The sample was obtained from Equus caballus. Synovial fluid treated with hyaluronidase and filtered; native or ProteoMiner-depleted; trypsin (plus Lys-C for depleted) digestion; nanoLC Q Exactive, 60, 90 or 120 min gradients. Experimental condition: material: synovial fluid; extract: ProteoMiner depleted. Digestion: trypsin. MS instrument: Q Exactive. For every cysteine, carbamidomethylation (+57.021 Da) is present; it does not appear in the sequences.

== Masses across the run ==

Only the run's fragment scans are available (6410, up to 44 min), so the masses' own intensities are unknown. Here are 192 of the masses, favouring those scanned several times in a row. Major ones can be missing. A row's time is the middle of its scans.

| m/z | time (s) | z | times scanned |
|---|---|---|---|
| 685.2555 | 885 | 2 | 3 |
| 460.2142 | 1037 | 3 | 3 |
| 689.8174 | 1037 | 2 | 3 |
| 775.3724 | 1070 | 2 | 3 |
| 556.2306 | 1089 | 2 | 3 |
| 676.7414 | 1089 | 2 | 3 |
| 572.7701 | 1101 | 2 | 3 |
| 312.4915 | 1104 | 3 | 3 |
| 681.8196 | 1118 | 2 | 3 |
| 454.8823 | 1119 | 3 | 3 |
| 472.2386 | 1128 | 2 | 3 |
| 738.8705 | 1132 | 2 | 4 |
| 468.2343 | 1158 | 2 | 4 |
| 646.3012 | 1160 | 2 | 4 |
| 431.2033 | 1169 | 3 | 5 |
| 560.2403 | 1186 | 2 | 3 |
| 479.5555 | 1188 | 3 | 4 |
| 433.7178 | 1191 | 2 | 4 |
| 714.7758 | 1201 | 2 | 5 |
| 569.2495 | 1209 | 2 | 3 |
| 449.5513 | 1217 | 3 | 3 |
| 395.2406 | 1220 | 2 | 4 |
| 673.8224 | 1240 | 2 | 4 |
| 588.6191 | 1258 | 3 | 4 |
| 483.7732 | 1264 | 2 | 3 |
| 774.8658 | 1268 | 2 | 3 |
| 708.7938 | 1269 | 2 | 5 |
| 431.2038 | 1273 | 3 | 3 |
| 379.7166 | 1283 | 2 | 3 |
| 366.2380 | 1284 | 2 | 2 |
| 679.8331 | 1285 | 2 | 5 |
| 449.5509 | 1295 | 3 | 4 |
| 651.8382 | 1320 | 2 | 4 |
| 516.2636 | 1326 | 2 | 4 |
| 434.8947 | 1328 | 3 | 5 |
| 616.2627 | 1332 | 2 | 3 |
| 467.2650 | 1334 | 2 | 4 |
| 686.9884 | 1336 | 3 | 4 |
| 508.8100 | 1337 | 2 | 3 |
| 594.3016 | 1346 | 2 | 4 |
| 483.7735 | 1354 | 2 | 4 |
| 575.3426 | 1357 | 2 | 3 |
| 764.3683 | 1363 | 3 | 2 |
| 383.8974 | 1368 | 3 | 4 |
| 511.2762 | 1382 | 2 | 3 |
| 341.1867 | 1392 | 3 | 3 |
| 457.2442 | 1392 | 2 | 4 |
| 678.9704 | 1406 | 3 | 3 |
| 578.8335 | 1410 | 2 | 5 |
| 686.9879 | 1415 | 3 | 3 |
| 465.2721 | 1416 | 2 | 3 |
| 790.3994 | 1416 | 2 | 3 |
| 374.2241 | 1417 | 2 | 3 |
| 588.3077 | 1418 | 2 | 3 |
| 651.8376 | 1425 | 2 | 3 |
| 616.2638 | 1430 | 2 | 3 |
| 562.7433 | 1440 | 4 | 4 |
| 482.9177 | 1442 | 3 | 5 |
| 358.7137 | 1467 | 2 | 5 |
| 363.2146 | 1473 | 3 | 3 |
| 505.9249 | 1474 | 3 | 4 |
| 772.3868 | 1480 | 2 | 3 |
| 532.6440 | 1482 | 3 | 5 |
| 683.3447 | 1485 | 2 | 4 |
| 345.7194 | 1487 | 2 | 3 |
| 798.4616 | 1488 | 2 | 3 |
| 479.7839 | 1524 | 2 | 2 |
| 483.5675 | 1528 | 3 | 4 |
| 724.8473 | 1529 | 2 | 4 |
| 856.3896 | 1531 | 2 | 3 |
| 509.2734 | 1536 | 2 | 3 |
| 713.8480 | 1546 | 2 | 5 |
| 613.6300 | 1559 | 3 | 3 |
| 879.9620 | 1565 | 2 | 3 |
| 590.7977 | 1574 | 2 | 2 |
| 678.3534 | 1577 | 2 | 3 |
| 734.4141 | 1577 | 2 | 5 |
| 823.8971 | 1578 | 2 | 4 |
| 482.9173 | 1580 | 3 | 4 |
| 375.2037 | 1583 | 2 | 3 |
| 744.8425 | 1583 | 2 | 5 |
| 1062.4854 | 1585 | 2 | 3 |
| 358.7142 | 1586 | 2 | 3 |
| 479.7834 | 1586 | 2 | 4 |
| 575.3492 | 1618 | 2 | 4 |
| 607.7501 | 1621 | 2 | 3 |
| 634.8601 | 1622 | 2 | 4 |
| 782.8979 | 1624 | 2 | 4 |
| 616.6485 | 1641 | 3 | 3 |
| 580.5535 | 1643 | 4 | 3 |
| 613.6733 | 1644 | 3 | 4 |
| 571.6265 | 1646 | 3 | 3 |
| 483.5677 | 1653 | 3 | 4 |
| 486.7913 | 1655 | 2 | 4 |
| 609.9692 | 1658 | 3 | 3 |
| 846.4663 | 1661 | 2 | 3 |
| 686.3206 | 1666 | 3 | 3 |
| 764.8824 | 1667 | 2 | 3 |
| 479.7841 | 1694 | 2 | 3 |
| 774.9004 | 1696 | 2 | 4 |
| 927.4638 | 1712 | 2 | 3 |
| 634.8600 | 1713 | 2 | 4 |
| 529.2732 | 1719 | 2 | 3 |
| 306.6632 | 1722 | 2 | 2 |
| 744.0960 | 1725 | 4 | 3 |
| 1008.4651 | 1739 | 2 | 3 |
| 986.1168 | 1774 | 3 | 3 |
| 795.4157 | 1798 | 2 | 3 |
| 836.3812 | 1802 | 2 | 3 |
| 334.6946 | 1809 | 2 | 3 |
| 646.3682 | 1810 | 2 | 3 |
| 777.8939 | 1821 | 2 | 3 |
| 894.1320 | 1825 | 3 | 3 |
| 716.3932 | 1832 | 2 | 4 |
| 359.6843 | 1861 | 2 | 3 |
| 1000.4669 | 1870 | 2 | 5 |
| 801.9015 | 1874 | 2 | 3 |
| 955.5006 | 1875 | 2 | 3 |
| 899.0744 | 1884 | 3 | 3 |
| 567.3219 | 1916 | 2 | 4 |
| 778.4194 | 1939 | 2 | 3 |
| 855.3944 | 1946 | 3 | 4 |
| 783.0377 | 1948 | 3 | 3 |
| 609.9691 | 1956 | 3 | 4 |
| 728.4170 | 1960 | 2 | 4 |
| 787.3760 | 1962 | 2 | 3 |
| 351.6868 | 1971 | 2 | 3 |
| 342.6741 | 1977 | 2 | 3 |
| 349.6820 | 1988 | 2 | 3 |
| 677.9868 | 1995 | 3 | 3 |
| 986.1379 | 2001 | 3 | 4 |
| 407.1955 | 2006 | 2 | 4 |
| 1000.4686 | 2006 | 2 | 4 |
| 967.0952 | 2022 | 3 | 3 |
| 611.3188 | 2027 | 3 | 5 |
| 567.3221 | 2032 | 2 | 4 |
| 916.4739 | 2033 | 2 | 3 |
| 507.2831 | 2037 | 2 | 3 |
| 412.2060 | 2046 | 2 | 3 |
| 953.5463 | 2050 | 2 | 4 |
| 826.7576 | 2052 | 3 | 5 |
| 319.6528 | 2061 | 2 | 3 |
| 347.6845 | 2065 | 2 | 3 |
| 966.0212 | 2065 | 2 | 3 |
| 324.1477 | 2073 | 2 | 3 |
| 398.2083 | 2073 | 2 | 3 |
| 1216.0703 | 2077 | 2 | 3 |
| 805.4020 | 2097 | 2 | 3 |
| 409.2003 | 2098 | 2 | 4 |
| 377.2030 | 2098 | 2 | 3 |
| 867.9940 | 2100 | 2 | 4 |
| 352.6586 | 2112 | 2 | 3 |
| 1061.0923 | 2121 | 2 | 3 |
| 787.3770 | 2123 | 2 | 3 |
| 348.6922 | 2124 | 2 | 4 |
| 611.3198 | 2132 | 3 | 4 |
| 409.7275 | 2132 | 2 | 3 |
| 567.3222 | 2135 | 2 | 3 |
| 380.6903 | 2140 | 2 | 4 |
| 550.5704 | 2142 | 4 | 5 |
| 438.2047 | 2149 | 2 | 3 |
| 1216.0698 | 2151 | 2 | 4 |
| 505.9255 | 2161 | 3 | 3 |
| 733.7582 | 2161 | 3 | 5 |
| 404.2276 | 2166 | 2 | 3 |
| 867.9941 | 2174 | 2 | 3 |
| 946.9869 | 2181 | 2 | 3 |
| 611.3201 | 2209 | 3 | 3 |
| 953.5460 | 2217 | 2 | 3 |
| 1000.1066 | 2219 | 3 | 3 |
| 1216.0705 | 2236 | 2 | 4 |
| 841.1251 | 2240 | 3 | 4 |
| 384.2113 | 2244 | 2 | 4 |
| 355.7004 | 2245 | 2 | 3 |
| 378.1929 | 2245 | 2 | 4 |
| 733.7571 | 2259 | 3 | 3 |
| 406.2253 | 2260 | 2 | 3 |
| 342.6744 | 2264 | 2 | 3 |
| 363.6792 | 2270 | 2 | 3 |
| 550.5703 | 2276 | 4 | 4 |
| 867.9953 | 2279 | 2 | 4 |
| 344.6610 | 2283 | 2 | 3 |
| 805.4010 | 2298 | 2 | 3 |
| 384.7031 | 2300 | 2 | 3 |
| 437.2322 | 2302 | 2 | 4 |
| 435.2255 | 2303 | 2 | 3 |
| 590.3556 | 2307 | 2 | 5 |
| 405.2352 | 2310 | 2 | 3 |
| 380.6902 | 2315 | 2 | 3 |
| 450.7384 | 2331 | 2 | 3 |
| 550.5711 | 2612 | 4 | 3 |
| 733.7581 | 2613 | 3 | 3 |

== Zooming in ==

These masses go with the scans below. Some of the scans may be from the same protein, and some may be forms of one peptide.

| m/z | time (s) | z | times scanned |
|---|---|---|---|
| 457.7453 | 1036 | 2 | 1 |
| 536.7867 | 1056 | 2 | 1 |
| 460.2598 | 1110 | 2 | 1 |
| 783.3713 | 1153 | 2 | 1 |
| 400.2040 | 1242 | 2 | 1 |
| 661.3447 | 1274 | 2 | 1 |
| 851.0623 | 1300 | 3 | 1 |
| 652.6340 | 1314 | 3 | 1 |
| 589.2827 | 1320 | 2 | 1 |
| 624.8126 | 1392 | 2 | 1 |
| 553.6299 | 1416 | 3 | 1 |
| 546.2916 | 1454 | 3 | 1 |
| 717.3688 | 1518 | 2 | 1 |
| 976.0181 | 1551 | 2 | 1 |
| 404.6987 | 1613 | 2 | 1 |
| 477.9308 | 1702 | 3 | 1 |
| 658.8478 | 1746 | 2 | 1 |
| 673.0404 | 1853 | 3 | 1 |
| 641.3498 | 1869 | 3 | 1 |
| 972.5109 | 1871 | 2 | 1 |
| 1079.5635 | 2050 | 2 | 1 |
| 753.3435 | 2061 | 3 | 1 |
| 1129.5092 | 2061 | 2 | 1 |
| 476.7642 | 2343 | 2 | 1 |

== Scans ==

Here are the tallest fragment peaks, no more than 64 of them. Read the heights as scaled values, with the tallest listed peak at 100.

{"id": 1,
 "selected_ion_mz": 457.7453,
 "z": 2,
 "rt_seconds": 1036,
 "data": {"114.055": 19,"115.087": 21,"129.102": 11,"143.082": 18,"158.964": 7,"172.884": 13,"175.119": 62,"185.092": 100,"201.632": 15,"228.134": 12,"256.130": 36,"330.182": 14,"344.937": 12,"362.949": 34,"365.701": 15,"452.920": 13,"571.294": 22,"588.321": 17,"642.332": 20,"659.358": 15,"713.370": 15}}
Explained peaks:
mz,ion
175.119,y1 +R
588.321,y5
659.358,y6 +A
330.182,y6 2+
365.701,y7 2+ +A
114.055,b1 +[+42.0106]-A
185.092,b2 +A
256.130,b3 +A
571.294,y5-NH3
642.332,y6-NH3
713.370,y7-NH3
228.134,a3
115.087,AA-CO internal
143.082,AA internal
Peptide call: [+42.0106]-AAAAGEARR, firm, 99%

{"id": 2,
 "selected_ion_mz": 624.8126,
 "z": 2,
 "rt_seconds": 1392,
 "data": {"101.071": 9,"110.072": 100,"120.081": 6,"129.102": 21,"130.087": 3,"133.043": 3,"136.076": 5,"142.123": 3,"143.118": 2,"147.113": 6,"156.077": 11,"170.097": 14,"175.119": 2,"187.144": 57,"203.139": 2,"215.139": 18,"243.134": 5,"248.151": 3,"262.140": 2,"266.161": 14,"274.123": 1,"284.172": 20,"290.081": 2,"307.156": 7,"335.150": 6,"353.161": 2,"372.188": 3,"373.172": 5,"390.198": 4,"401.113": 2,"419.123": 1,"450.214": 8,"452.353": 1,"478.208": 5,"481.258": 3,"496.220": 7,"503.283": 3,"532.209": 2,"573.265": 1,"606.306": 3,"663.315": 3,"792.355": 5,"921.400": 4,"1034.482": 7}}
Explained peaks:
mz,ion
147.113,y1 +K
262.140,y2 +D
390.198,y3 +Q
503.283,y4 +I
663.315,y5 +C
792.355,y6 +E
921.400,y7 +E
1034.482,y8 +L
215.139,b2 +TI
129.102,y1-H2O
130.087,y1-NH3
372.188,y3-H2O
373.172,y3-NH3
187.144,a2
401.113,EEC-H2O internal
419.123,EEC internal
532.209,LEEC internal
101.071,imm(Q)
133.043,imm(C(cam))
Peptide call: TILEECIQDK, firm, 99%

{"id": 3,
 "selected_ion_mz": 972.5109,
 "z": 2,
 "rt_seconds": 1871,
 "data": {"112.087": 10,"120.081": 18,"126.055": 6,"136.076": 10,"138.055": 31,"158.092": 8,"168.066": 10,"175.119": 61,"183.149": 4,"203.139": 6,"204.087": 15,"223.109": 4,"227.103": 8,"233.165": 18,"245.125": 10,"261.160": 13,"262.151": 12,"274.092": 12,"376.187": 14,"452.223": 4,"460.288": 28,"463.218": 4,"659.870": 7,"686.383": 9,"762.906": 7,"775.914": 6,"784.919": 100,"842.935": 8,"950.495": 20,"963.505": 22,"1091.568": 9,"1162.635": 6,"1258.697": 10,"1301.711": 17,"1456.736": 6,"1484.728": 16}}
Explained peaks:
mz,ion
175.119,y1 +R
262.151,y2 +S
460.288,y4 +VV
659.870,y12 2+
784.919,y14 2+ +SY
261.160,b2 +LF
376.187,b3 +D
463.218,b4 +S
1484.728,b13
158.092,y1-NH3
245.125,y2-NH3
1091.568,y10-NH3
1301.711,y12-NH3
775.914,y14-H2O 2+
233.165,a2
1456.736,a13
963.505,parent-H2O 2+
112.087,imm(R-NH3)
120.081,imm(F)
136.076,imm(Y)
Peptide call: LFDSYPITVTVPEVVSR + a sodium ion in place of a proton (+21.982 Da) (site open), tentative, 40%

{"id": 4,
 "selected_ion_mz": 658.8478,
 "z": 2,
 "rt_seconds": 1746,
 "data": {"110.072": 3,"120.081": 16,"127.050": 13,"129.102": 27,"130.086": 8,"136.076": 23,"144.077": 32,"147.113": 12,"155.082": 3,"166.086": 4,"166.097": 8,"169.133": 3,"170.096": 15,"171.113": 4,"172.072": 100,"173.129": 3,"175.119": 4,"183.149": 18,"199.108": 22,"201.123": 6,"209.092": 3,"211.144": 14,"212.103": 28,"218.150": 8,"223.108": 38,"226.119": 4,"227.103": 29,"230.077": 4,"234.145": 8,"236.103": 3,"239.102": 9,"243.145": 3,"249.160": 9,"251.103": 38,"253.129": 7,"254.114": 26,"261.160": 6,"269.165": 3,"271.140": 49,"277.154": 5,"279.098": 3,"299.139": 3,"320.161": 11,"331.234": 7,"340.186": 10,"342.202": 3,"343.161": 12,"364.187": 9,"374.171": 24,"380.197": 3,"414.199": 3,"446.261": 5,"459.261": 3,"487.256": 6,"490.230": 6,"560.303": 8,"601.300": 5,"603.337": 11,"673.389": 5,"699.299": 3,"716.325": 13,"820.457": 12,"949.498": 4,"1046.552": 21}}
Explained peaks:
mz,ion
147.113,y1 +K
218.150,y2 +A
331.234,y3 +L
446.261,y4 +D
560.303,y5 +N
673.389,y6 +L
820.457,y7 +F
949.498,y8 +E
1046.552,y9 +P
172.072,b2 +NG
271.140,b3 +V
129.102,y1-H2O
130.086,y1-NH3
201.123,y2-NH3
253.129,b3-H2O
254.114,b3-NH3
144.077,a2
243.145,a3
199.108,PE-CO internal
209.092,PE-H2O internal
227.103,PE internal
230.077,ND internal
261.160,FL internal
343.161,LND internal
374.171,PEF internal
414.199,NDLA internal
487.256,PEFL internal
490.230,FLND internal
601.300,PEFLN internal
716.325,PEFLND internal
120.081,imm(F)
Peptide call: NGVPEFLNDLAK, firm, 99%

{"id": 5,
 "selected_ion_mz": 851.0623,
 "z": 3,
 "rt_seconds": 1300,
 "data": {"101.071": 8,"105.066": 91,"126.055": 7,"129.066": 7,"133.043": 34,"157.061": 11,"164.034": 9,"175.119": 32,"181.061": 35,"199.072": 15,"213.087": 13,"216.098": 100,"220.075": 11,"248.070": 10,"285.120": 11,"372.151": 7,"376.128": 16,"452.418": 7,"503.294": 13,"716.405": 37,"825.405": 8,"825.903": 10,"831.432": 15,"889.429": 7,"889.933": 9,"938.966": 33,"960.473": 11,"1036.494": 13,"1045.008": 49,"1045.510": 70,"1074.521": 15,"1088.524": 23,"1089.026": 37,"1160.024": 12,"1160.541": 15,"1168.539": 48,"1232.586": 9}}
Explained peaks:
mz,ion
175.119,y1 +R
503.294,y4 +TQV
716.405,y6 +NV
831.432,y7 +D
960.473,y8 +E
1074.521,y9 +N
1232.586,y11 +SA
825.405,y14 2+ +RFN
889.429,y15 2+ +Q
938.966,y16 2+ +V
1045.008,y18 2+ +PD
1088.524,y19 2+ +S
1168.539,y20 2+ +C
216.098,b2 +SQ
376.128,b3 +C
1036.494,y18-NH3 2+
1160.024,y20-NH3 2+
199.072,b2-NH3
213.087,PD internal
220.075,CS-CO internal
248.070,CS internal
101.071,imm(Q)
133.043,imm(C(cam))
825.903,y14 2+ iso1
889.933,y15 2+ iso1
1045.510,y18 2+ iso1
1089.026,y19 2+ iso1
Peptide call: SQCSPDVQRFNSANEDNVTQVR, firm, 99%

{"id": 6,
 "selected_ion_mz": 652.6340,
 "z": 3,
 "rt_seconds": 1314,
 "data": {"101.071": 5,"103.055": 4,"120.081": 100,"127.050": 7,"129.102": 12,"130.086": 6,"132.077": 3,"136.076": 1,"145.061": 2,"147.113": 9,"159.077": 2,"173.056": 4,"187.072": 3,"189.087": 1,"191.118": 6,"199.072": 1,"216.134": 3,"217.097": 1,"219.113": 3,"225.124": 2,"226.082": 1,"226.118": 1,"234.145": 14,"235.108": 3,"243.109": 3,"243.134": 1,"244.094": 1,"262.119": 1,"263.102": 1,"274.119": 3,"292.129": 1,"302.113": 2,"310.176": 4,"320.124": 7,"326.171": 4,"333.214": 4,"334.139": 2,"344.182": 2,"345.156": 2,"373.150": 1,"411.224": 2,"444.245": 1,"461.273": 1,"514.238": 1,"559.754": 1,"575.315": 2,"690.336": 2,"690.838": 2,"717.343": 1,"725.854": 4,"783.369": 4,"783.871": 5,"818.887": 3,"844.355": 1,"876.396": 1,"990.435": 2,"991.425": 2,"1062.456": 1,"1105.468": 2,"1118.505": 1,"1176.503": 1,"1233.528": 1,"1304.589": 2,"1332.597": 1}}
Explained peaks:
mz,ion
147.113,y1 +K
234.145,y2 +S
333.214,y3 +V
461.273,y4 +Q
575.315,y5 +N
690.336,y12 2+
725.854,y13 2+ +A
783.369,y14 2+ +D
818.887,y15 2+ +A
173.056,b2 +GD
320.124,b3 +F
129.102,y1-H2O
130.086,y1-NH3
216.134,y2-H2O
444.245,y4-NH3
717.343,y13-NH3 2+
302.113,b3-H2O
373.150,b4-H2O
145.061,a2
292.129,a3
159.077,AD-CO internal
187.072,AD internal
191.118,FA-CO internal
219.113,FA internal
235.108,DF-CO internal
243.109,NQ internal
244.094,DAG internal
262.119,FN internal
263.102,DF internal
334.139,DFA internal
101.071,imm(Q)
120.081,imm(F)
690.838,y12 2+ iso1
783.871,y14 2+ iso1
Peptide call: GDFADAGNRDNTFNQVSK, firm, 99%

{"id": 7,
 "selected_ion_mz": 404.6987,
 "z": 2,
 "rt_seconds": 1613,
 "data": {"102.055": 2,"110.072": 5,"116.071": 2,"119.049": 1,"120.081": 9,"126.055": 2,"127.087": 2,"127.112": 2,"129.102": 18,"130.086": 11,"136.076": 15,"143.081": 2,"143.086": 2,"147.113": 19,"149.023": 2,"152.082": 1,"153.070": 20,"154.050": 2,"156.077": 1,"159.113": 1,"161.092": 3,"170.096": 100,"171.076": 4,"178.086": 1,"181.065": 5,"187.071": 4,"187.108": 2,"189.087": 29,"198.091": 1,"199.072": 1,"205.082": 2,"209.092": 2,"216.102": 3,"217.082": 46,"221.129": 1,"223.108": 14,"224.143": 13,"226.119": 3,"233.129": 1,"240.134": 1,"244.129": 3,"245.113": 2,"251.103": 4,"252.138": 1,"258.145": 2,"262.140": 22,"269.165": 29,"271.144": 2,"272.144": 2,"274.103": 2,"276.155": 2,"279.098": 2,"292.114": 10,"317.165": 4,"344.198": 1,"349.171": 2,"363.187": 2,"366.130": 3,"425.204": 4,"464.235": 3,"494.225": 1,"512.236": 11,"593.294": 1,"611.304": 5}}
Explained peaks:
mz,ion
147.113,y1 +K
262.140,y2 +D
349.171,y3 +S
593.294,y5 +ML
216.102,b2 +TN
129.102,y1-H2O
130.086,y1-NH3
244.129,y2-H2O
245.113,y2-NH3
199.072,b2-NH3
Peptide call: TNMLSDK, tentative, 50%

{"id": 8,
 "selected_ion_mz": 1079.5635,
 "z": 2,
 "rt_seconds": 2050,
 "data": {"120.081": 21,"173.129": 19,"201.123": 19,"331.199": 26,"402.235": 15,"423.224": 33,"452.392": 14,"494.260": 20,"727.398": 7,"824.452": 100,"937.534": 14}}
Explained peaks:
mz,ion
331.199,y3 +PSK
402.235,y4 +A
727.398,y7 +PLD
824.452,y8 +P
937.534,y9 +L
201.123,b2 +SL
173.129,a2
423.224,PPLD internal
494.260,PPLDA internal
120.081,imm(F)
Peptide call: SLEGFLDCSLVLPPLDAPSK, good, 90%

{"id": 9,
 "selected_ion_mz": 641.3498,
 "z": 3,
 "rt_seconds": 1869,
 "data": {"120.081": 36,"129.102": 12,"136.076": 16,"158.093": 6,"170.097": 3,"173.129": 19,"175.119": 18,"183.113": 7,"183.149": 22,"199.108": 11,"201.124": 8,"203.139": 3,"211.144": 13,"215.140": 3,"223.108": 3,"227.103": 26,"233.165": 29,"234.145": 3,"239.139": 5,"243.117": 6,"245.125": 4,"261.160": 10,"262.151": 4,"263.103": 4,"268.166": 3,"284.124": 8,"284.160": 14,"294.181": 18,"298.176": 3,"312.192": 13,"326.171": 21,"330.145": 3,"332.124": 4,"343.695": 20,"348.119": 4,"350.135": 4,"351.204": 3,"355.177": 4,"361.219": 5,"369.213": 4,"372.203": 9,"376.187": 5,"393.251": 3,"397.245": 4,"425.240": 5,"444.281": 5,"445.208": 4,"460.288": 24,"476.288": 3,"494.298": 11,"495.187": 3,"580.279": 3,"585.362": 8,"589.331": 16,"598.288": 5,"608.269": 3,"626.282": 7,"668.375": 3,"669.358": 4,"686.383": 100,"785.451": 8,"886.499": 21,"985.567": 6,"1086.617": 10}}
Explained peaks:
mz,ion
175.119,y1 +R
262.151,y2 +S
361.219,y3 +V
460.288,y4 +V
589.331,y5 +E
686.383,y6 +P
343.695,y6 2+
785.451,y7 +V
886.499,y8 +T
985.567,y9 +V
1086.617,y10 +T
261.160,b2 +LF
376.187,b3 +D
626.282,b5 +SY
158.093,y1-NH3
245.125,y2-NH3
668.375,y6-H2O
669.358,y6-NH3
445.208,b4-H2O
608.269,b5-H2O
233.165,a2
598.288,a5
173.129,TV-CO internal
183.113,TV-H2O internal
183.149,PI-CO internal
199.108,PE-CO internal
201.124,TV internal
211.144,PI internal
215.140,IT internal
227.103,PE internal
263.103,FD internal
294.181,PIT-H2O internal
298.176,TVP internal
312.192,PIT internal
326.171,VPE internal
332.124,FDS-H2O internal
350.135,FDS internal
397.245,VTVP internal
425.240,VPEV internal
120.081,imm(F)
136.076,imm(Y)
Peptide call: LFDSYPITVTVPEVVSR, firm, 99%

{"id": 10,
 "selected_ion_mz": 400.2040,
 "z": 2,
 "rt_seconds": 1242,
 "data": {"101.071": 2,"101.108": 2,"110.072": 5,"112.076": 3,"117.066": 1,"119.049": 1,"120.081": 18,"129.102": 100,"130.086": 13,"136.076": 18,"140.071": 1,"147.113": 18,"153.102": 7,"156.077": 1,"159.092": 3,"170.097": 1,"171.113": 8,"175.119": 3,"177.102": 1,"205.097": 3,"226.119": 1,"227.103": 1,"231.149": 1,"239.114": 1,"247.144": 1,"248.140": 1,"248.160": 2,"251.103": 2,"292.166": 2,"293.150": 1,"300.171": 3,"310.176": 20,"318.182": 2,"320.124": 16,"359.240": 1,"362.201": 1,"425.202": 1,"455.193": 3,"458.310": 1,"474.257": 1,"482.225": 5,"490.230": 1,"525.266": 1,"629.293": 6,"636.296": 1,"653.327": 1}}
Explained peaks:
mz,ion
147.113,y1 +K
310.176,y2 +Y
425.202,y3 +D
629.293,y5 +GF
171.113,b2 +AV
490.230,b5 +GFD
129.102,y1-H2O
130.086,y1-NH3
292.166,y2-H2O
293.150,y2-NH3
153.102,b2-H2O
320.124,GFD internal
101.108,imm(K)
120.081,imm(F)
136.076,imm(Y)
Peptide call: AVGFDYK, fair, 80%; AVFGDYK, speculative, 10%
The peaks leave doubt about the order of one residue pair.

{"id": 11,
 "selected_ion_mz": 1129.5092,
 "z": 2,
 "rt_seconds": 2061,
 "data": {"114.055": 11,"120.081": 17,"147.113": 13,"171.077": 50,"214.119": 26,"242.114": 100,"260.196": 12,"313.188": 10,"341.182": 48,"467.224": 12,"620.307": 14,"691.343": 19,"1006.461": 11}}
Explained peaks:
mz,ion
147.113,y1 +K
260.196,y2 +L
620.307,y5 +CAE
691.343,y6 +A
1006.461,y8 +WE
114.055,b1 +[+42.0106]-A
171.077,b2 +G
242.114,b3 +A
341.182,b4 +V
467.224,b6-H2O
214.119,a3
313.188,a4
120.081,imm(F)
Peptide call: [+42.0106]-AGAVSGFSEEQFWEACAELK, good, 90%

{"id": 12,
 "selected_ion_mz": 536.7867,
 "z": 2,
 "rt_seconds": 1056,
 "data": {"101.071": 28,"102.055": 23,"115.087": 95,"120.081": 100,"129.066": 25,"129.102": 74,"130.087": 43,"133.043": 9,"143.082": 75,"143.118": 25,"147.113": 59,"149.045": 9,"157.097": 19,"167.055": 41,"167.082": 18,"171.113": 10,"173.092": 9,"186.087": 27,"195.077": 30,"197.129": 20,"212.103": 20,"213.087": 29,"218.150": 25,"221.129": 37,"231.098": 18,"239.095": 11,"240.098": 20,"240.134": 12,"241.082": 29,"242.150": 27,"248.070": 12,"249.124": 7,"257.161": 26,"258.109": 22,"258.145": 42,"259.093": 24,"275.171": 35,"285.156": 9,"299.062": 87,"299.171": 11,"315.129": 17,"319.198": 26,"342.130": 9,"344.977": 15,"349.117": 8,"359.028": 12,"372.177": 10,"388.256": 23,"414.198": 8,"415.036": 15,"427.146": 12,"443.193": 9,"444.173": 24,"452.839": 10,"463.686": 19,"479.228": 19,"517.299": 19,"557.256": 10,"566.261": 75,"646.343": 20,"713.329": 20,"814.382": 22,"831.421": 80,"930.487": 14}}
Explained peaks:
mz,ion
147.113,y1 +K
275.171,y2 +Q
388.256,y3 +I
517.299,y4 +E
646.343,y5 +E
831.421,y7 +GQ
930.487,y8 +V
143.082,b2 +AA
242.150,b3 +V
299.171,b4 +G
129.102,y1-H2O
130.087,y1-NH3
257.161,y2-H2O
258.145,y2-NH3
115.087,a2
285.156,VGQ internal
315.129,GQE internal
372.177,EEI internal
414.198,VGQE internal
444.173,GQEE internal
101.071,imm(Q)
102.055,imm(E)
Peptide call: AAVGQEEIQK, firm, 99%

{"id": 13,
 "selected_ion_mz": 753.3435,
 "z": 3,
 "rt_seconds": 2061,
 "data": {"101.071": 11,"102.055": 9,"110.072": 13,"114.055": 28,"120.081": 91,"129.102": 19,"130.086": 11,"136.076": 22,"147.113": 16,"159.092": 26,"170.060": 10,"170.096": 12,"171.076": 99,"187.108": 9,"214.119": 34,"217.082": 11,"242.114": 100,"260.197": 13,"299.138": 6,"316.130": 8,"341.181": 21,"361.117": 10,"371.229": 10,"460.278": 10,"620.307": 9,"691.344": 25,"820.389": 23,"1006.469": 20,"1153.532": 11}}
Same neutral mass as scan 11, in a different charge state and at about the same time. The peaks in common include scan 11's b2, b3, b4, y1, y2, y5, y6 and y8.
Explained peaks:
mz,ion
147.113,y1 +K
260.197,y2 +L
460.278,y4 +AE
620.307,y5 +C
691.344,y6 +A
820.389,y7 +E
1006.469,y8 +W
1153.532,y9 +F
114.055,b1 +[+42.0106]-A
171.076,b2 +G
242.114,b3 +A
341.181,b4 +V
129.102,y1-H2O
130.086,y1-NH3
371.229,y3-H2O
214.119,a3
187.108,VS internal
217.082,SE internal
316.130,WE internal
361.117,EAC internal
101.071,imm(Q)
102.055,imm(E)
120.081,imm(F)
159.092,imm(W)
Peptide call: [+42.0106]-AGAVSGFSEEQFWEACAELK, firm, 99%

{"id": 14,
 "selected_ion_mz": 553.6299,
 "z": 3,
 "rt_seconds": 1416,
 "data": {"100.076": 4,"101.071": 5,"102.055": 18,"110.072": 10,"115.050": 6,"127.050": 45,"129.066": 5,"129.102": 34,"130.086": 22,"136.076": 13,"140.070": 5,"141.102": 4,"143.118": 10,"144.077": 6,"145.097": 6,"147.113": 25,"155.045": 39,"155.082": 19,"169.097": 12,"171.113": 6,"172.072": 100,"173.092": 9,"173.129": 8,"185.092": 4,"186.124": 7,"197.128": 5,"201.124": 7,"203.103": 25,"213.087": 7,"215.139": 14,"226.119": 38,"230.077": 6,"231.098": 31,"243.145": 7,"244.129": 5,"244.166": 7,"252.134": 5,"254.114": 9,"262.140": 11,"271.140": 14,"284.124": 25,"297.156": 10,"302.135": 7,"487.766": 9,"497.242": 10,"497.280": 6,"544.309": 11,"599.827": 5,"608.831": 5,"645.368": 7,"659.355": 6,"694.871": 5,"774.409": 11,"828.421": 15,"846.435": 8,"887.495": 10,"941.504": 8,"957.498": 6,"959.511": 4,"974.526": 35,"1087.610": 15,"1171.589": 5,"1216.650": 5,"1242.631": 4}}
Explained peaks:
mz,ion
147.113,y1 +K
262.140,y2 +D
645.368,y5 +RNL
774.409,y6 +E
887.495,y7 +I
974.526,y8 +S
487.766,y8 2+
1087.610,y9 +I
544.309,y9 2+
1216.650,y10 +E
608.831,y10 2+
659.355,y11 2+ +T
694.871,y12 2+ +A
172.072,b2 +GN
271.140,b3 +V
129.102,y1-H2O
130.086,y1-NH3
244.129,y2-H2O
957.498,y8-NH3
599.827,y10-H2O 2+
155.045,b2-NH3
254.114,b3-NH3
144.077,a2
243.145,a3
143.118,VA-CO internal
145.097,AT-CO internal
155.082,AT-H2O internal
171.113,VA internal
173.092,AT internal
173.129,IS-CO internal
201.124,IS internal
203.103,TE-CO internal
213.087,TE-H2O internal
231.098,TE internal
284.124,ATE-H2O internal
302.135,ATE internal
102.055,imm(E)
Peptide call: GNVATEISIERNLDK, firm, 99%

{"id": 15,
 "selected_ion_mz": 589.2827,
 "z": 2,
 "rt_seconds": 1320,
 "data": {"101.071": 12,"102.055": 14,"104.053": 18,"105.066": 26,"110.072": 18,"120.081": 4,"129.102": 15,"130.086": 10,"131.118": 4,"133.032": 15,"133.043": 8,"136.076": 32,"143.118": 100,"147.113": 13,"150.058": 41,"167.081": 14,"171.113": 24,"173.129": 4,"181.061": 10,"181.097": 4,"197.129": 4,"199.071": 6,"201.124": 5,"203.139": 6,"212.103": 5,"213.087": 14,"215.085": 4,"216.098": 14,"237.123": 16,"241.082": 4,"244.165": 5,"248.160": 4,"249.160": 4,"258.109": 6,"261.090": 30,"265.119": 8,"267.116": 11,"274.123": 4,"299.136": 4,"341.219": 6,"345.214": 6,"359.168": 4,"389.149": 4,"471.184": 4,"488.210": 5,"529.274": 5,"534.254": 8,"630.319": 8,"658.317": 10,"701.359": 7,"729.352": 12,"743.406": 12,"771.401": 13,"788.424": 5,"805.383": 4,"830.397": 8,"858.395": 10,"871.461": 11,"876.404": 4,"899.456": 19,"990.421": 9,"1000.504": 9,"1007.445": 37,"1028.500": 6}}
Explained peaks:
mz,ion
150.058,y1 +M
805.383,y6
1007.445,y8 +SD
171.113,b2 +AV
529.274,b5 +SDR
658.317,b6 +E
771.401,b7 +L
899.456,b8 +Q
1028.500,b9 +E
261.090,y2-H2O
389.149,y3-H2O
990.421,y8-NH3
143.118,a2
630.319,a6
743.406,a7
871.461,a8
1000.504,a9
258.109,QE internal
359.168,SDR internal
488.210,SDRE internal
101.071,imm(Q)
102.055,imm(E)
104.053,imm(M)
Peptide call: AVSDRELQEM, firm, 99%

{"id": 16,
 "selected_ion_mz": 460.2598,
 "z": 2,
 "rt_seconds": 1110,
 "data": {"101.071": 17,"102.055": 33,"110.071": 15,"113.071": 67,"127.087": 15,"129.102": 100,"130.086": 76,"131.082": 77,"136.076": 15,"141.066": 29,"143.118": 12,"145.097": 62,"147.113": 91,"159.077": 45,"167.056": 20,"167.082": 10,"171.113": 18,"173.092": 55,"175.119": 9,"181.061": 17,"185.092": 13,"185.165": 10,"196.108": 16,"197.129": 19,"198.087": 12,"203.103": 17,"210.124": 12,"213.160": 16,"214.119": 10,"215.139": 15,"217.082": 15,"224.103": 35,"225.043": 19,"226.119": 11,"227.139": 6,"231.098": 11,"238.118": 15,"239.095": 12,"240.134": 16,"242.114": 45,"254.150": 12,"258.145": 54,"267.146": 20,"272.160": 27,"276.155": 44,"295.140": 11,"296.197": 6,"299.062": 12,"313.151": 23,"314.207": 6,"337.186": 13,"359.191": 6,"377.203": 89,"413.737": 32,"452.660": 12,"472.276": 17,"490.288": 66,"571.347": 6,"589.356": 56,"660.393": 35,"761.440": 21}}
Explained peaks:
mz,ion
147.113,y1 +K
276.155,y2 +E
377.203,y3 +T
490.288,y4 +L
589.356,y5 +V
660.393,y6 +A
761.440,y7 +T
159.077,b2 +GT
129.102,y1-H2O
130.086,y1-NH3
258.145,y2-H2O
359.191,y3-H2O
472.276,y4-H2O
571.347,y5-H2O
141.066,b2-H2O
242.114,b3-H2O
313.151,b4-H2O
131.082,a2
143.118,AV-CO internal
145.097,TA-CO internal
171.113,AV internal
173.092,TA internal
185.092,TT-H2O internal
185.165,VL-CO internal
197.129,LT-H2O internal
203.103,TT internal
213.160,VL internal
215.139,LT internal
231.098,TE internal
254.150,TAV-H2O internal
272.160,TAV internal
296.197,VLT-H2O internal
314.207,VLT internal
102.055,imm(E)
Peptide call: GTTAVLTEK, firm, 99%

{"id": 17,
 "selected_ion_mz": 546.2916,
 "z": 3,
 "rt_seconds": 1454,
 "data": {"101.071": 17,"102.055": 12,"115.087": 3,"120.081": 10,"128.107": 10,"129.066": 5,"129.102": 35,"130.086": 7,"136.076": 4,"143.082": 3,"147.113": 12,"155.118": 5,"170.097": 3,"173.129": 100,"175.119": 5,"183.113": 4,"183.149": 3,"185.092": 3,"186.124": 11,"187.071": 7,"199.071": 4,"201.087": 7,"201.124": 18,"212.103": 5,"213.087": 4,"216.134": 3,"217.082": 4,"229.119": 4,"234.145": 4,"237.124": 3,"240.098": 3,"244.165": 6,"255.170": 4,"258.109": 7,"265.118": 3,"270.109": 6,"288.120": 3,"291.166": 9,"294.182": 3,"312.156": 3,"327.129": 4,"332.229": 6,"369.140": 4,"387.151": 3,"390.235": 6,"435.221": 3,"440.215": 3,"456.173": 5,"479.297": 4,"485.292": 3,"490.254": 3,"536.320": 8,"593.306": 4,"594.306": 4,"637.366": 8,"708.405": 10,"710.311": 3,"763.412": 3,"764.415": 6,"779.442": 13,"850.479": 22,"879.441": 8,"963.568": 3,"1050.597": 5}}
Explained peaks:
mz,ion
147.113,y1 +K
332.229,y3 +GK
479.297,y4 +F
536.320,y5 +G
637.366,y6 +T
708.405,y7 +A
779.442,y8 +A
850.479,y9 +A
963.568,y10 +I
1050.597,y11 +S
201.124,b2 +TV
129.102,y1-H2O
130.086,y1-NH3
183.113,b2-H2O
312.156,b3-H2O
440.215,b5-H2O
173.129,a2
101.071,GA-CO internal
115.087,AA-CO internal
129.066,GA internal
143.082,AA internal
186.124,GK internal
187.071,EG internal
199.071,ES-H2O internal
201.087,AE internal
217.082,ES internal
229.119,VE internal
240.098,EGA-H2O internal
258.109,EGA internal
270.109,AES-H2O internal
288.120,AES internal
387.151,EGAE internal
102.055,imm(E)
120.081,imm(F)
Peptide call: TVEGAESIAAATGFGKK, firm, 99%

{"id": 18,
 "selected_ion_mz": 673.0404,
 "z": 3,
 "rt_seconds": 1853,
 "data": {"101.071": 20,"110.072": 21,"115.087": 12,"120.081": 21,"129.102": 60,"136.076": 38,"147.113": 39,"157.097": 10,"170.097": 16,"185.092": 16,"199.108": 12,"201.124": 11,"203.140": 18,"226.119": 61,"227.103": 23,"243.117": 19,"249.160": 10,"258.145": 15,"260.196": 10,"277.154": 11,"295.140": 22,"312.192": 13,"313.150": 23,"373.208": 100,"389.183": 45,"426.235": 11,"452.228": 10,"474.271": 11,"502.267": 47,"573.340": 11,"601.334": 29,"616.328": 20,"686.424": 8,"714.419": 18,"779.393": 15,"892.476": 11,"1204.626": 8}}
Explained peaks:
mz,ion
147.113,y1 +K
373.208,y3 +PE
616.328,y6 +SGV
779.393,y7 +Y
892.476,y8 +L
1204.626,y11 +PSQ
226.119,b2 +PQ
389.183,b3 +Y
502.267,b4 +L
601.334,b5 +V
714.419,b6 +L
129.102,y1-H2O
258.145,y2-H2O
474.271,a4
573.340,a5
686.424,a6
157.097,GV internal
185.092,PS internal
199.108,PE-CO internal
227.103,PE internal
249.160,YL-CO internal
277.154,YL internal
295.140,PSQ-H2O internal
313.150,PSQ internal
426.235,PSQL internal
101.071,imm(Q)
136.076,imm(Y)
Peptide call: PQYLVLVPSQLYSGVPEK, firm, 99%

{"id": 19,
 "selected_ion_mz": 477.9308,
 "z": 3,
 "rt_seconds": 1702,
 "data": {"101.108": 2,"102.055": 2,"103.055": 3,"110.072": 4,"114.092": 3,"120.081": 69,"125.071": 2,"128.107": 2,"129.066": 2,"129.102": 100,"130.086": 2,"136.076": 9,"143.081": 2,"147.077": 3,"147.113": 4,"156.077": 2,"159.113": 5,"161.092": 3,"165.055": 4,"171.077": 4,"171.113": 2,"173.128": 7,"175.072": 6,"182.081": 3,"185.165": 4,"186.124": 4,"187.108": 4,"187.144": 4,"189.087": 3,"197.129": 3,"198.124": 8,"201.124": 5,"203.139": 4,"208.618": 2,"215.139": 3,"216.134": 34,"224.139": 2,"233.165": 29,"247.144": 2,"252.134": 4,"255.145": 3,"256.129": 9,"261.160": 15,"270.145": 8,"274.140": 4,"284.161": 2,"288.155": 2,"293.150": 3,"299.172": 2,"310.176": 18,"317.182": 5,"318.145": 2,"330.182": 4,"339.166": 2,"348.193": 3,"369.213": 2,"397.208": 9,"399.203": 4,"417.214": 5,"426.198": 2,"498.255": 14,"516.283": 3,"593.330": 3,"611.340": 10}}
Explained peaks:
mz,ion
182.081,y1 +Y
310.176,y2 +K
397.208,y3 +S
498.255,y4 +T
611.340,y5 +L
261.160,b2 +FL
348.193,b3 +S
293.150,y2-NH3
147.077,y2-NH3 2+
593.330,y5-H2O
330.182,b3-H2O
417.214,b4-H2O
516.283,b5-H2O
233.165,a2
159.113,SV-CO internal
161.092,ST-CO internal
171.077,ST-H2O internal
173.128,LS-CO internal
175.072,SS internal
187.108,SV internal
187.144,LT-CO internal
189.087,ST internal
197.129,LT-H2O internal
198.124,SK-H2O internal
201.124,LS internal
215.139,LT internal
216.134,SK internal
256.129,SSV-H2O internal
270.145,LSS-H2O internal
274.140,SSV internal
288.155,LSS internal
299.172,TSK-H2O internal
317.182,TSK internal
101.108,imm(K)
120.081,imm(F)
136.076,imm(Y)
Peptide call: FLSSVSTVLTSKY, firm, 99%

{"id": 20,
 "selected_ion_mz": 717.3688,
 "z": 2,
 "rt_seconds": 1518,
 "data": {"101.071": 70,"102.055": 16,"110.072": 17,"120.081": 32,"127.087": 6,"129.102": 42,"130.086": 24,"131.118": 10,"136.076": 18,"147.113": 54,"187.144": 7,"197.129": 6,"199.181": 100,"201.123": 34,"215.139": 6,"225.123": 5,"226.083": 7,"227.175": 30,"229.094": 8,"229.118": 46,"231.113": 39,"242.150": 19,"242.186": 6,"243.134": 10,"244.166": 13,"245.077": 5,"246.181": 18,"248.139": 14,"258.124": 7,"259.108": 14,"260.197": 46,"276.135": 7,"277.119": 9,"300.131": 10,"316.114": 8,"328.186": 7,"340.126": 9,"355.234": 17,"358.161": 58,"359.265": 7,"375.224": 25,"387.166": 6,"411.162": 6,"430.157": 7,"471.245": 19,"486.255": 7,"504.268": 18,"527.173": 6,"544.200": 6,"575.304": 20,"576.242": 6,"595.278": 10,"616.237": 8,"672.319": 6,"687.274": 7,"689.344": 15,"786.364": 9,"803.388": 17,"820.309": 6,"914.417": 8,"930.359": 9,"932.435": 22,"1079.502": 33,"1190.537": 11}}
Explained peaks:
mz,ion
147.113,y1 +K
260.197,y2 +L
375.224,y3 +D
504.268,y4 +E
575.304,y5 +A
689.344,y6 +N
803.388,y7 +N
932.435,y8 +E
1079.502,y9 +F
227.175,b2 +LL
355.234,b3 +Q
129.102,y1-H2O
130.086,y1-NH3
242.186,y2-H2O
486.255,y4-H2O
672.319,y6-NH3
786.364,y7-NH3
914.417,y8-H2O
1190.537,y10-NH3
595.278,y10-H2O 2+
199.181,a2
201.123,DL-CO internal
229.094,NN internal
229.118,DL internal
242.150,LQ internal
245.077,ED internal
248.139,QF-CO internal
259.108,FE-H2O internal
276.135,QF internal
277.119,FE internal
300.131,NNA internal
316.114,AED internal
358.161,EDL internal
430.157,NAED internal
101.071,imm(Q)
102.055,imm(E)
120.081,imm(F)
Peptide call: LLQFENNAEDLK, firm, 99%

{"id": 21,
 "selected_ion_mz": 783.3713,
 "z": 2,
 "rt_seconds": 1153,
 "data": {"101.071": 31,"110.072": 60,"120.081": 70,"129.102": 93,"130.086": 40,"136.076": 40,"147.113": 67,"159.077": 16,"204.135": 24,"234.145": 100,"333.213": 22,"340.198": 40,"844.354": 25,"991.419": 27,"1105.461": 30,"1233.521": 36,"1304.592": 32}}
Compared with scan 6, the neutral mass is about 390.15 Da lighter. Recurring here: scan 6's y1, y2 and y3.
Explained peaks:
mz,ion
147.113,y1 +K
234.145,y2 +S
333.213,y3 +V
844.354,b8
991.419,b9 +F
1105.461,b10 +N
1233.521,b11 +Q
129.102,y1-H2O
130.086,y1-NH3
159.077,a2
101.071,imm(Q)
120.081,imm(F)
Peptide call: DAGNRDNTFNQVSK, good, 90%

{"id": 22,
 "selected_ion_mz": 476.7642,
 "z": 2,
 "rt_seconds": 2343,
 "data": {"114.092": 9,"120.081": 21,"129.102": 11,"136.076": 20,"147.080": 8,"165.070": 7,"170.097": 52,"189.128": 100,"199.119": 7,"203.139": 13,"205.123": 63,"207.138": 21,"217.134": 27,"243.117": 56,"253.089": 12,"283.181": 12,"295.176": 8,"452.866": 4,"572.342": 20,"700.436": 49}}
Explained peaks:
mz,ion
572.342,y5
700.436,y6 +K
253.089,b2 +DH
129.102,y1-H2O
Peptide call: DHKLPNTK, tentative, 45%

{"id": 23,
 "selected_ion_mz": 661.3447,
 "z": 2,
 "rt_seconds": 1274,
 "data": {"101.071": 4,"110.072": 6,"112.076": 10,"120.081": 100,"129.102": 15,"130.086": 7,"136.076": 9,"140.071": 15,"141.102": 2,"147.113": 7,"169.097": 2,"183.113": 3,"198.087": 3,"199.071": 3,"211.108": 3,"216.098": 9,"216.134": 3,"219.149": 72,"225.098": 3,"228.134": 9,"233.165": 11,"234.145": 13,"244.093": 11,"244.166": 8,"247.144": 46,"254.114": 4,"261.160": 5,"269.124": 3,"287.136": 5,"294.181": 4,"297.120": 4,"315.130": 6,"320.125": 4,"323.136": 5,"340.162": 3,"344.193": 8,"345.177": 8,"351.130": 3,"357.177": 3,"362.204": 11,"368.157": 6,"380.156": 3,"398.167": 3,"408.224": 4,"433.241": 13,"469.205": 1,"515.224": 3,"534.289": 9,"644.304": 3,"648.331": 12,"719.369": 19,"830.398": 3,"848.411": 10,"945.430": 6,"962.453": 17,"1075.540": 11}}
Explained peaks:
mz,ion
147.113,y1 +K
234.145,y2 +S
362.204,y3 +Q
433.241,y4 +A
534.289,y5 +T
648.331,y6 +N
719.369,y7 +A
848.411,y8 +E
962.453,y9 +N
1075.540,y10 +L
247.144,b2 +VF
129.102,y1-H2O
130.086,y1-NH3
216.134,y2-H2O
344.193,y3-H2O
345.177,y3-NH3
830.398,y8-H2O
945.430,y9-NH3
219.149,a2
198.087,NT-H2O internal
216.098,NT internal
228.134,LN internal
233.165,FL-CO internal
244.093,NE internal
261.160,FL internal
269.124,ANT-H2O internal
287.136,ANT internal
297.120,NEA-H2O internal
315.130,NEA internal
357.177,LNE internal
101.071,imm(Q)
120.081,imm(F)
Peptide call: VFLNEANTAQSK, firm, 99%

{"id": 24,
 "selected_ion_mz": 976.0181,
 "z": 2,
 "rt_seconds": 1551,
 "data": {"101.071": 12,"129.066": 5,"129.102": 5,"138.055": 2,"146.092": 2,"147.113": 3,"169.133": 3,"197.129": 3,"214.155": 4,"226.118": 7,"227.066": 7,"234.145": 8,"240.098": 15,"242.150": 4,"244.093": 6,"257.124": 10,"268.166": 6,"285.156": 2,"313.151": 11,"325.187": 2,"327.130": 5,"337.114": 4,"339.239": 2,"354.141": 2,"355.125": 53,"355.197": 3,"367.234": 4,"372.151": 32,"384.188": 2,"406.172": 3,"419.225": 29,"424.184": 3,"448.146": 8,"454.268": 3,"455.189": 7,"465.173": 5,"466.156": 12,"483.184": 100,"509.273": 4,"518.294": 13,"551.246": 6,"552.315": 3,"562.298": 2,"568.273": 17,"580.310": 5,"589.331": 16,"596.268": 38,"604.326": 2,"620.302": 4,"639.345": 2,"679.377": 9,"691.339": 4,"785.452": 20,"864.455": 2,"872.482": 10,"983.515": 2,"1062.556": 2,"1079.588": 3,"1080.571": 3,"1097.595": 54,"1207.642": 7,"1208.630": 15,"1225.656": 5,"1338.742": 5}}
Explained peaks:
mz,ion
147.113,y1 +K
234.145,y2 +S
419.225,y4 +GQ
518.294,y5 +V
589.331,y6 +A
785.452,y8 +PV
872.482,y9 +S
1097.595,y11 +PQ
1225.656,y12 +Q
1338.742,y13 +I
244.093,b2 +QD
372.151,b3 +Q
129.102,y1-H2O
983.515,y10-NH3
1079.588,y11-H2O
1080.571,y11-NH3
1207.642,y12-H2O
1208.630,y12-NH3
604.326,y12-H2O 2+
227.066,b2-NH3
354.141,b3-H2O
355.125,b3-NH3
483.184,b4-NH3
596.268,b5-NH3
101.071,a1
169.133,PV-CO internal
197.129,PV internal
214.155,QI-CO internal
226.118,QP internal
242.150,QI internal
257.124,QQ internal
268.166,PVA internal
285.156,VGQ internal
313.151,PQS internal
355.197,SPVA internal
367.234,PVAV internal
509.273,PQSPV internal
552.315,PVAVGQ internal
580.310,PQSPVA internal
Peptide call: QDQQIIQPQSPVAVGQSK, firm, 99%

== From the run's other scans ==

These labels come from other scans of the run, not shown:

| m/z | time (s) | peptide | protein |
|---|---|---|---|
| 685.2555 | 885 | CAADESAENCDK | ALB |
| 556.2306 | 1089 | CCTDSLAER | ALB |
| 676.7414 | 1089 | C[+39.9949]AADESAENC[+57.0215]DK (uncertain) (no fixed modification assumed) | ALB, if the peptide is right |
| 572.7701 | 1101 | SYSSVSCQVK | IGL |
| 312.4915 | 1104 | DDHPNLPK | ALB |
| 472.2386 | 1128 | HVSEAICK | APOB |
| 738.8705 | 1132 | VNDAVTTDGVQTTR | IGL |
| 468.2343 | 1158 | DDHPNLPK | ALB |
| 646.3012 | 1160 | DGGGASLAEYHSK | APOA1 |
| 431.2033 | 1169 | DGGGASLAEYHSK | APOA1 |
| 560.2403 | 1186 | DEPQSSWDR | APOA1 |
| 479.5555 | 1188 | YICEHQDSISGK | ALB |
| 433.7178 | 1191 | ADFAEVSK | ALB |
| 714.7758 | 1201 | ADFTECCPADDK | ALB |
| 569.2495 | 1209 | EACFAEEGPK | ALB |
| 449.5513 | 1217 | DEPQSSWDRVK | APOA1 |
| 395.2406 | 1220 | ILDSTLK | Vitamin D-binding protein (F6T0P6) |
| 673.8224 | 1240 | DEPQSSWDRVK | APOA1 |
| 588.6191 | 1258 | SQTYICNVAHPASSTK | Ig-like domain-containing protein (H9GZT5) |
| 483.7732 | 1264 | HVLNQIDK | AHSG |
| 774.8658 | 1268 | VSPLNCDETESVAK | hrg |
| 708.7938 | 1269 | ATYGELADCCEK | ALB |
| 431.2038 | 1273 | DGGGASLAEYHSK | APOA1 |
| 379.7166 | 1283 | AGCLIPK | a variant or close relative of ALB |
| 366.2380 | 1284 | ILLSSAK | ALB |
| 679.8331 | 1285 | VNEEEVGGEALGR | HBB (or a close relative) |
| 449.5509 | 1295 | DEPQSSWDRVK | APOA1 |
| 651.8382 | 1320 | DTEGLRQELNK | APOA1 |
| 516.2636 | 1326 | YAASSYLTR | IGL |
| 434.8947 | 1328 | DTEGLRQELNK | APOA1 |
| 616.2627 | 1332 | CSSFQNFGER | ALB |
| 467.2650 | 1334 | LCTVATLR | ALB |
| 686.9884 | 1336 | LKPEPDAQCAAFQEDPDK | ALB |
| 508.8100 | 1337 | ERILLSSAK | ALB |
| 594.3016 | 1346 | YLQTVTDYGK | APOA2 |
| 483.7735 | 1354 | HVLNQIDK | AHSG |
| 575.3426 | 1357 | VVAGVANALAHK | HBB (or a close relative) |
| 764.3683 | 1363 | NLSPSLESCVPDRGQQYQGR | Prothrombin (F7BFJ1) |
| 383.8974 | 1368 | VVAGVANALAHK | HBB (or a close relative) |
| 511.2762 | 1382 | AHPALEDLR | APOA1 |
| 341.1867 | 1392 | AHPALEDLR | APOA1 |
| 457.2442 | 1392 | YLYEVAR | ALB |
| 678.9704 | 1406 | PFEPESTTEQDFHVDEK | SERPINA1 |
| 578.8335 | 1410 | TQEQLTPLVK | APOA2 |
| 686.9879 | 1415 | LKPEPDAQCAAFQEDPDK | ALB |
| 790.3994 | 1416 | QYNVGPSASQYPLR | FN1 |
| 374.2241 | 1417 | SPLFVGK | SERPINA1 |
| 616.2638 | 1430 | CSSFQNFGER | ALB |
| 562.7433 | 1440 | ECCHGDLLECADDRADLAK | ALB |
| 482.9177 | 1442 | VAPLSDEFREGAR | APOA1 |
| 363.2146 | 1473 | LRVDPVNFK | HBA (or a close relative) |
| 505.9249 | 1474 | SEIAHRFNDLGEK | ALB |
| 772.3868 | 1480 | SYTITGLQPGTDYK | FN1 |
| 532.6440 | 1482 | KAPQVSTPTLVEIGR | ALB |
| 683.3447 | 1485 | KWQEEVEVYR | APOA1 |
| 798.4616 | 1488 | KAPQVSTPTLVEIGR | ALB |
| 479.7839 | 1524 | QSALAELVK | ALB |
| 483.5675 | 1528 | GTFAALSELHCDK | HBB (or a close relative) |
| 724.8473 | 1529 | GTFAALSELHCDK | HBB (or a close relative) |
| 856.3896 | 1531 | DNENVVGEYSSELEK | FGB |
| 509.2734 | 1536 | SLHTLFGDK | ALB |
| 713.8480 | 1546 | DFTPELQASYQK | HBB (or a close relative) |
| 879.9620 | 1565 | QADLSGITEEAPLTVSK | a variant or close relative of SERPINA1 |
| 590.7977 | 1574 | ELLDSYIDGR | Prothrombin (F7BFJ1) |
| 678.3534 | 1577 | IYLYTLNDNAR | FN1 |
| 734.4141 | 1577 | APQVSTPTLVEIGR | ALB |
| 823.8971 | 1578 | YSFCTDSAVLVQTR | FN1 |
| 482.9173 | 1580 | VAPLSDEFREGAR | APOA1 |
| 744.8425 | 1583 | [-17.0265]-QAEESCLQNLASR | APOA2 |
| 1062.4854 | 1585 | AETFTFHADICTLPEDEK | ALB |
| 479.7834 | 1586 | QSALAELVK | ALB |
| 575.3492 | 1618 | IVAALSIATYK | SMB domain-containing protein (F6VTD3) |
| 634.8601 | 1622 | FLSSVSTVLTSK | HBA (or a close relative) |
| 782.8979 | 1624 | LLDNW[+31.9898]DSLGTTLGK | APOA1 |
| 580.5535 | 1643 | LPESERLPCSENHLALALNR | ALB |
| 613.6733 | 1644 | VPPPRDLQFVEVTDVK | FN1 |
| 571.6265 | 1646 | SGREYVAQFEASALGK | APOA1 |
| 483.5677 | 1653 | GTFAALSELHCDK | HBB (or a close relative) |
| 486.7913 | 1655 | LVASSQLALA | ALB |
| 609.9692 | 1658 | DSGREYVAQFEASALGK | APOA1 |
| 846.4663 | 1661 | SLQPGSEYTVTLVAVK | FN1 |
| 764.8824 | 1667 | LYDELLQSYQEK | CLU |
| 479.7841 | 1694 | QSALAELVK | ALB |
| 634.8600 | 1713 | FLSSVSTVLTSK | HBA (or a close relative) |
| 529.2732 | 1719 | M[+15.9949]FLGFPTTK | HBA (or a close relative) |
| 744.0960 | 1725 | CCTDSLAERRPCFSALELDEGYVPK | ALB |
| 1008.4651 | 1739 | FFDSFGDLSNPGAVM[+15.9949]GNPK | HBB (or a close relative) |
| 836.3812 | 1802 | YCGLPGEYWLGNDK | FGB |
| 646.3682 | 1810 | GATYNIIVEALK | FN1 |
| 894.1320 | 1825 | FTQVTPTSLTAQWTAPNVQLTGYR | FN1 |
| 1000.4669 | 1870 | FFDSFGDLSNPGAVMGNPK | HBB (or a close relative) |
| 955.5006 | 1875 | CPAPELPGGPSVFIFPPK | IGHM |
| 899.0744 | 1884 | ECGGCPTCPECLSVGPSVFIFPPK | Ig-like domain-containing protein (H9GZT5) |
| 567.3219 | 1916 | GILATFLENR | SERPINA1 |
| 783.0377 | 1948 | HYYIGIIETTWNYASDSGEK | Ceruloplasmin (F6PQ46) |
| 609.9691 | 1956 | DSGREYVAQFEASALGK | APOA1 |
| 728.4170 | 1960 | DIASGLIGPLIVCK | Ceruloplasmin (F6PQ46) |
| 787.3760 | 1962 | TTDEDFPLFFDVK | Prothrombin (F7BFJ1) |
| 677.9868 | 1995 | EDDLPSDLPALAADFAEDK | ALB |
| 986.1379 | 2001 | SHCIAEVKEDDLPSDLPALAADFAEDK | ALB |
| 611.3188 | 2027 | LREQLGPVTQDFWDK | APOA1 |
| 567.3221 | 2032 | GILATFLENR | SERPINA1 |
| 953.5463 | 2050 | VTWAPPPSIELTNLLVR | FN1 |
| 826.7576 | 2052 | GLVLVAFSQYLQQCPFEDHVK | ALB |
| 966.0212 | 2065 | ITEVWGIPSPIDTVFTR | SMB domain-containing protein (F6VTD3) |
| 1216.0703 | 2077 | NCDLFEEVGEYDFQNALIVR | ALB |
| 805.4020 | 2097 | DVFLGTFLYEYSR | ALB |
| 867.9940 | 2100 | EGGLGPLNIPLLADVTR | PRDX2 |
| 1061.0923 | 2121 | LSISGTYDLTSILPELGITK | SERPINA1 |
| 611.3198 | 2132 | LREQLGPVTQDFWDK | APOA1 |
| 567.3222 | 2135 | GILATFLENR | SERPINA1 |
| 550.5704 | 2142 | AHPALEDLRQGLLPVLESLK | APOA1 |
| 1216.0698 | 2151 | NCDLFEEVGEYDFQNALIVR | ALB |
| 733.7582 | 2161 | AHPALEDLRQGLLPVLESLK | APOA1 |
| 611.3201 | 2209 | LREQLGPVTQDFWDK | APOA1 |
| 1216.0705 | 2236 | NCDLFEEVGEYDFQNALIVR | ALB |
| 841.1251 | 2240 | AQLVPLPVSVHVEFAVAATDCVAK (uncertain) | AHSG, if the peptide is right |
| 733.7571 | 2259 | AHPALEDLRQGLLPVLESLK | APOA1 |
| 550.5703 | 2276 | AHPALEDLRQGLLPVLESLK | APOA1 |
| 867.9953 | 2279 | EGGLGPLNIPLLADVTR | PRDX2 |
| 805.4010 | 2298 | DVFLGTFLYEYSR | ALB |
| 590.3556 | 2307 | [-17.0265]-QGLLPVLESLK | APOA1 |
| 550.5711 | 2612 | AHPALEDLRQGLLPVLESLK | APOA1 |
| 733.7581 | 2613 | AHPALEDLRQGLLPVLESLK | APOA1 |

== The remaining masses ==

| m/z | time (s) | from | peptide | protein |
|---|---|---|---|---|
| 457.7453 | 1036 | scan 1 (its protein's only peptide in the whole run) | [+42.0106]-AAAAGEARR | QDPR (rests on one peptide) |
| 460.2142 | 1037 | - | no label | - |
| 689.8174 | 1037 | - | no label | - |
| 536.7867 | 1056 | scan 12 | AAVGQEEIQK | SPTA1 |
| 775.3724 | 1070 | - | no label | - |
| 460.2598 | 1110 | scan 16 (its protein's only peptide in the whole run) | GTTAVLTEK | PSMB7 (rests on one peptide) |
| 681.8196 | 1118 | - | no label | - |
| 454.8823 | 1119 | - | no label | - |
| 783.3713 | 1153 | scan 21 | DAGNRDNTFNQVSK | FGA |
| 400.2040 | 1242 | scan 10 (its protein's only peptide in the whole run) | AVGFDYK (uncertain) | CTTN, if the peptide is right (rests on one peptide) |
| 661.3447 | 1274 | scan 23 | VFLNEANTAQSK | SLC4A1 |
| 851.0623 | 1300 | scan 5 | SQCSPDVQRFNSANEDNVTQVR | CAT |
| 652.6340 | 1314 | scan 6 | GDFADAGNRDNTFNQVSK | FGA |
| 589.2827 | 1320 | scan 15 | AVSDRELQEM | CLU |
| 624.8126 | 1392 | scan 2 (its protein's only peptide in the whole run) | TILEECIQDK | UBAC1 (rests on one peptide) |
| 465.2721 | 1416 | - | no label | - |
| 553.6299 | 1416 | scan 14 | GNVATEISIERNLDK | APOB |
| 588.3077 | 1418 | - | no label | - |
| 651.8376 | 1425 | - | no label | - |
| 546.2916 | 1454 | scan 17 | TVEGAESIAAATGFGKK | SNCA |
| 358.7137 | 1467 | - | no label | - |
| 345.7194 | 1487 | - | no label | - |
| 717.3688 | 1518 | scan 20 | LLQFENNAEDLK | SPTA1 |
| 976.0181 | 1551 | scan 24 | QDQQIIQPQSPVAVGQSK | FN1 |
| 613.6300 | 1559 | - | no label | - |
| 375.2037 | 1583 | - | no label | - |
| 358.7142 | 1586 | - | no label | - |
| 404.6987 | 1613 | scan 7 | TNMLSDK (uncertain) | CAND1, if the peptide is right |
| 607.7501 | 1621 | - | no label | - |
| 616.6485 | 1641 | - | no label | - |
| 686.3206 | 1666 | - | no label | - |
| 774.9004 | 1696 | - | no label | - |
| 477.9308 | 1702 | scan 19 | FLSSVSTVLTSKY | HBA (or a close relative) |
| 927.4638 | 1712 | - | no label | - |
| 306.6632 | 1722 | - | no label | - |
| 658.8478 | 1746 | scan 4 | NGVPEFLNDLAK | PCTP |
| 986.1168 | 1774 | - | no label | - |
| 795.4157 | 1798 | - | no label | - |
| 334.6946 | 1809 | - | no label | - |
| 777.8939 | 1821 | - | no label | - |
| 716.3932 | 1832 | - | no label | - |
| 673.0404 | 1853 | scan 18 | PQYLVLVPSQLYSGVPEK | Pregnancy zone protein (F6REX3) |
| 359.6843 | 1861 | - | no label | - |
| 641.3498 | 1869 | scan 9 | LFDSYPITVTVPEVVSR | CLU |
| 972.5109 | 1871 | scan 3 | LFDSYPITVTVPEVVSR plus a sodium ion in place of a proton (+21.982 Da), site not determined (only a guess) | CLU, if the peptide is right |
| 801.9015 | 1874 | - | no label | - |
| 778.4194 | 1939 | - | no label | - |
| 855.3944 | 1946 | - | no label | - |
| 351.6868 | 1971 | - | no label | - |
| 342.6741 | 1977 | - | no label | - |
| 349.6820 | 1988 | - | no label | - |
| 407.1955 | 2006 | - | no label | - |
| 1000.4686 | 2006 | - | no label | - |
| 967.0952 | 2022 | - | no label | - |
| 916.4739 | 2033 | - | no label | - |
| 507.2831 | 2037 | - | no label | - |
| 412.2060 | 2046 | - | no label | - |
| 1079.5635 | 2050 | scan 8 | SLEGFLDCSLVLPPLDAPSK | SLC4A1 |
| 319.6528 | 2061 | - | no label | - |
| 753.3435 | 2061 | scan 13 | [+42.0106]-AGAVSGFSEEQFWEACAELK | PCTP |
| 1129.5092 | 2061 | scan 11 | [+42.0106]-AGAVSGFSEEQFWEACAELK | PCTP |
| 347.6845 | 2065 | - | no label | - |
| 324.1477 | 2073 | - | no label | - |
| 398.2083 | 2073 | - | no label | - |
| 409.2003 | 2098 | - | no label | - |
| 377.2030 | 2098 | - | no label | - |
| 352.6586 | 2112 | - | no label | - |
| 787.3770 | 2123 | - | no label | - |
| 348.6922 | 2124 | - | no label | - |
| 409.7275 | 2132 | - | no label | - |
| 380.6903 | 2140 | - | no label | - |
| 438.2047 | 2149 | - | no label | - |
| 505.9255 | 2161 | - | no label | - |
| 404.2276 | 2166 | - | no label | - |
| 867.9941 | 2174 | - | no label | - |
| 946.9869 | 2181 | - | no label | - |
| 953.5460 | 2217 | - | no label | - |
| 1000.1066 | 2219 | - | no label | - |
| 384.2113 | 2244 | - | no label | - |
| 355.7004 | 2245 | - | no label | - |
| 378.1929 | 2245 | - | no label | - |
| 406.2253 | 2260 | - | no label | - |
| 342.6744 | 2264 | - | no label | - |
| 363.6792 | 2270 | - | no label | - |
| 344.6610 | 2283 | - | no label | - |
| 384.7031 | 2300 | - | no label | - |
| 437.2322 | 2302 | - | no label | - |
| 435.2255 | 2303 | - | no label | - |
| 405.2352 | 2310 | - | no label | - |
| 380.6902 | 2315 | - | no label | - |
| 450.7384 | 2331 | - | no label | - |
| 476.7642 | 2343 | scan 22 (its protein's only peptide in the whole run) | DHKLPNTK (only a guess) | HOXD4, if the peptide is right (rests on one peptide) |

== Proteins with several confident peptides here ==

- Scans 4, 11 and 13: 2 peptides of Phosphatidylcholine transfer protein (PCTP, A0A5F5PRJ2). These scans cover residues 2-21 and 194-205 of its 214 residues.
- Scans 6 and 21: 2 peptides of Fibrinogen alpha chain (FGA, A0A3Q2HTG2). These scans cover residues 112-129 of its 733 residues.
- Scans 8 and 23: 2 peptides of Anion exchange protein (SLC4A1, Q2Z1P9). These scans cover residues 310-321 and 327-346 of its 934 residues.
- Scans 9 and 15: 2 peptides of Clusterin (CLU, Q29482). These scans cover residues 24-33 and 409-425 of its 449 residues. Scan 3 may belong here too.
- Scans 12 and 20: 2 peptides of Spectrin alpha, erythrocytic 1 (SPTA1, F6ZK25). These scans cover residues 680-691 and 1774-1783 of its 2320 residues.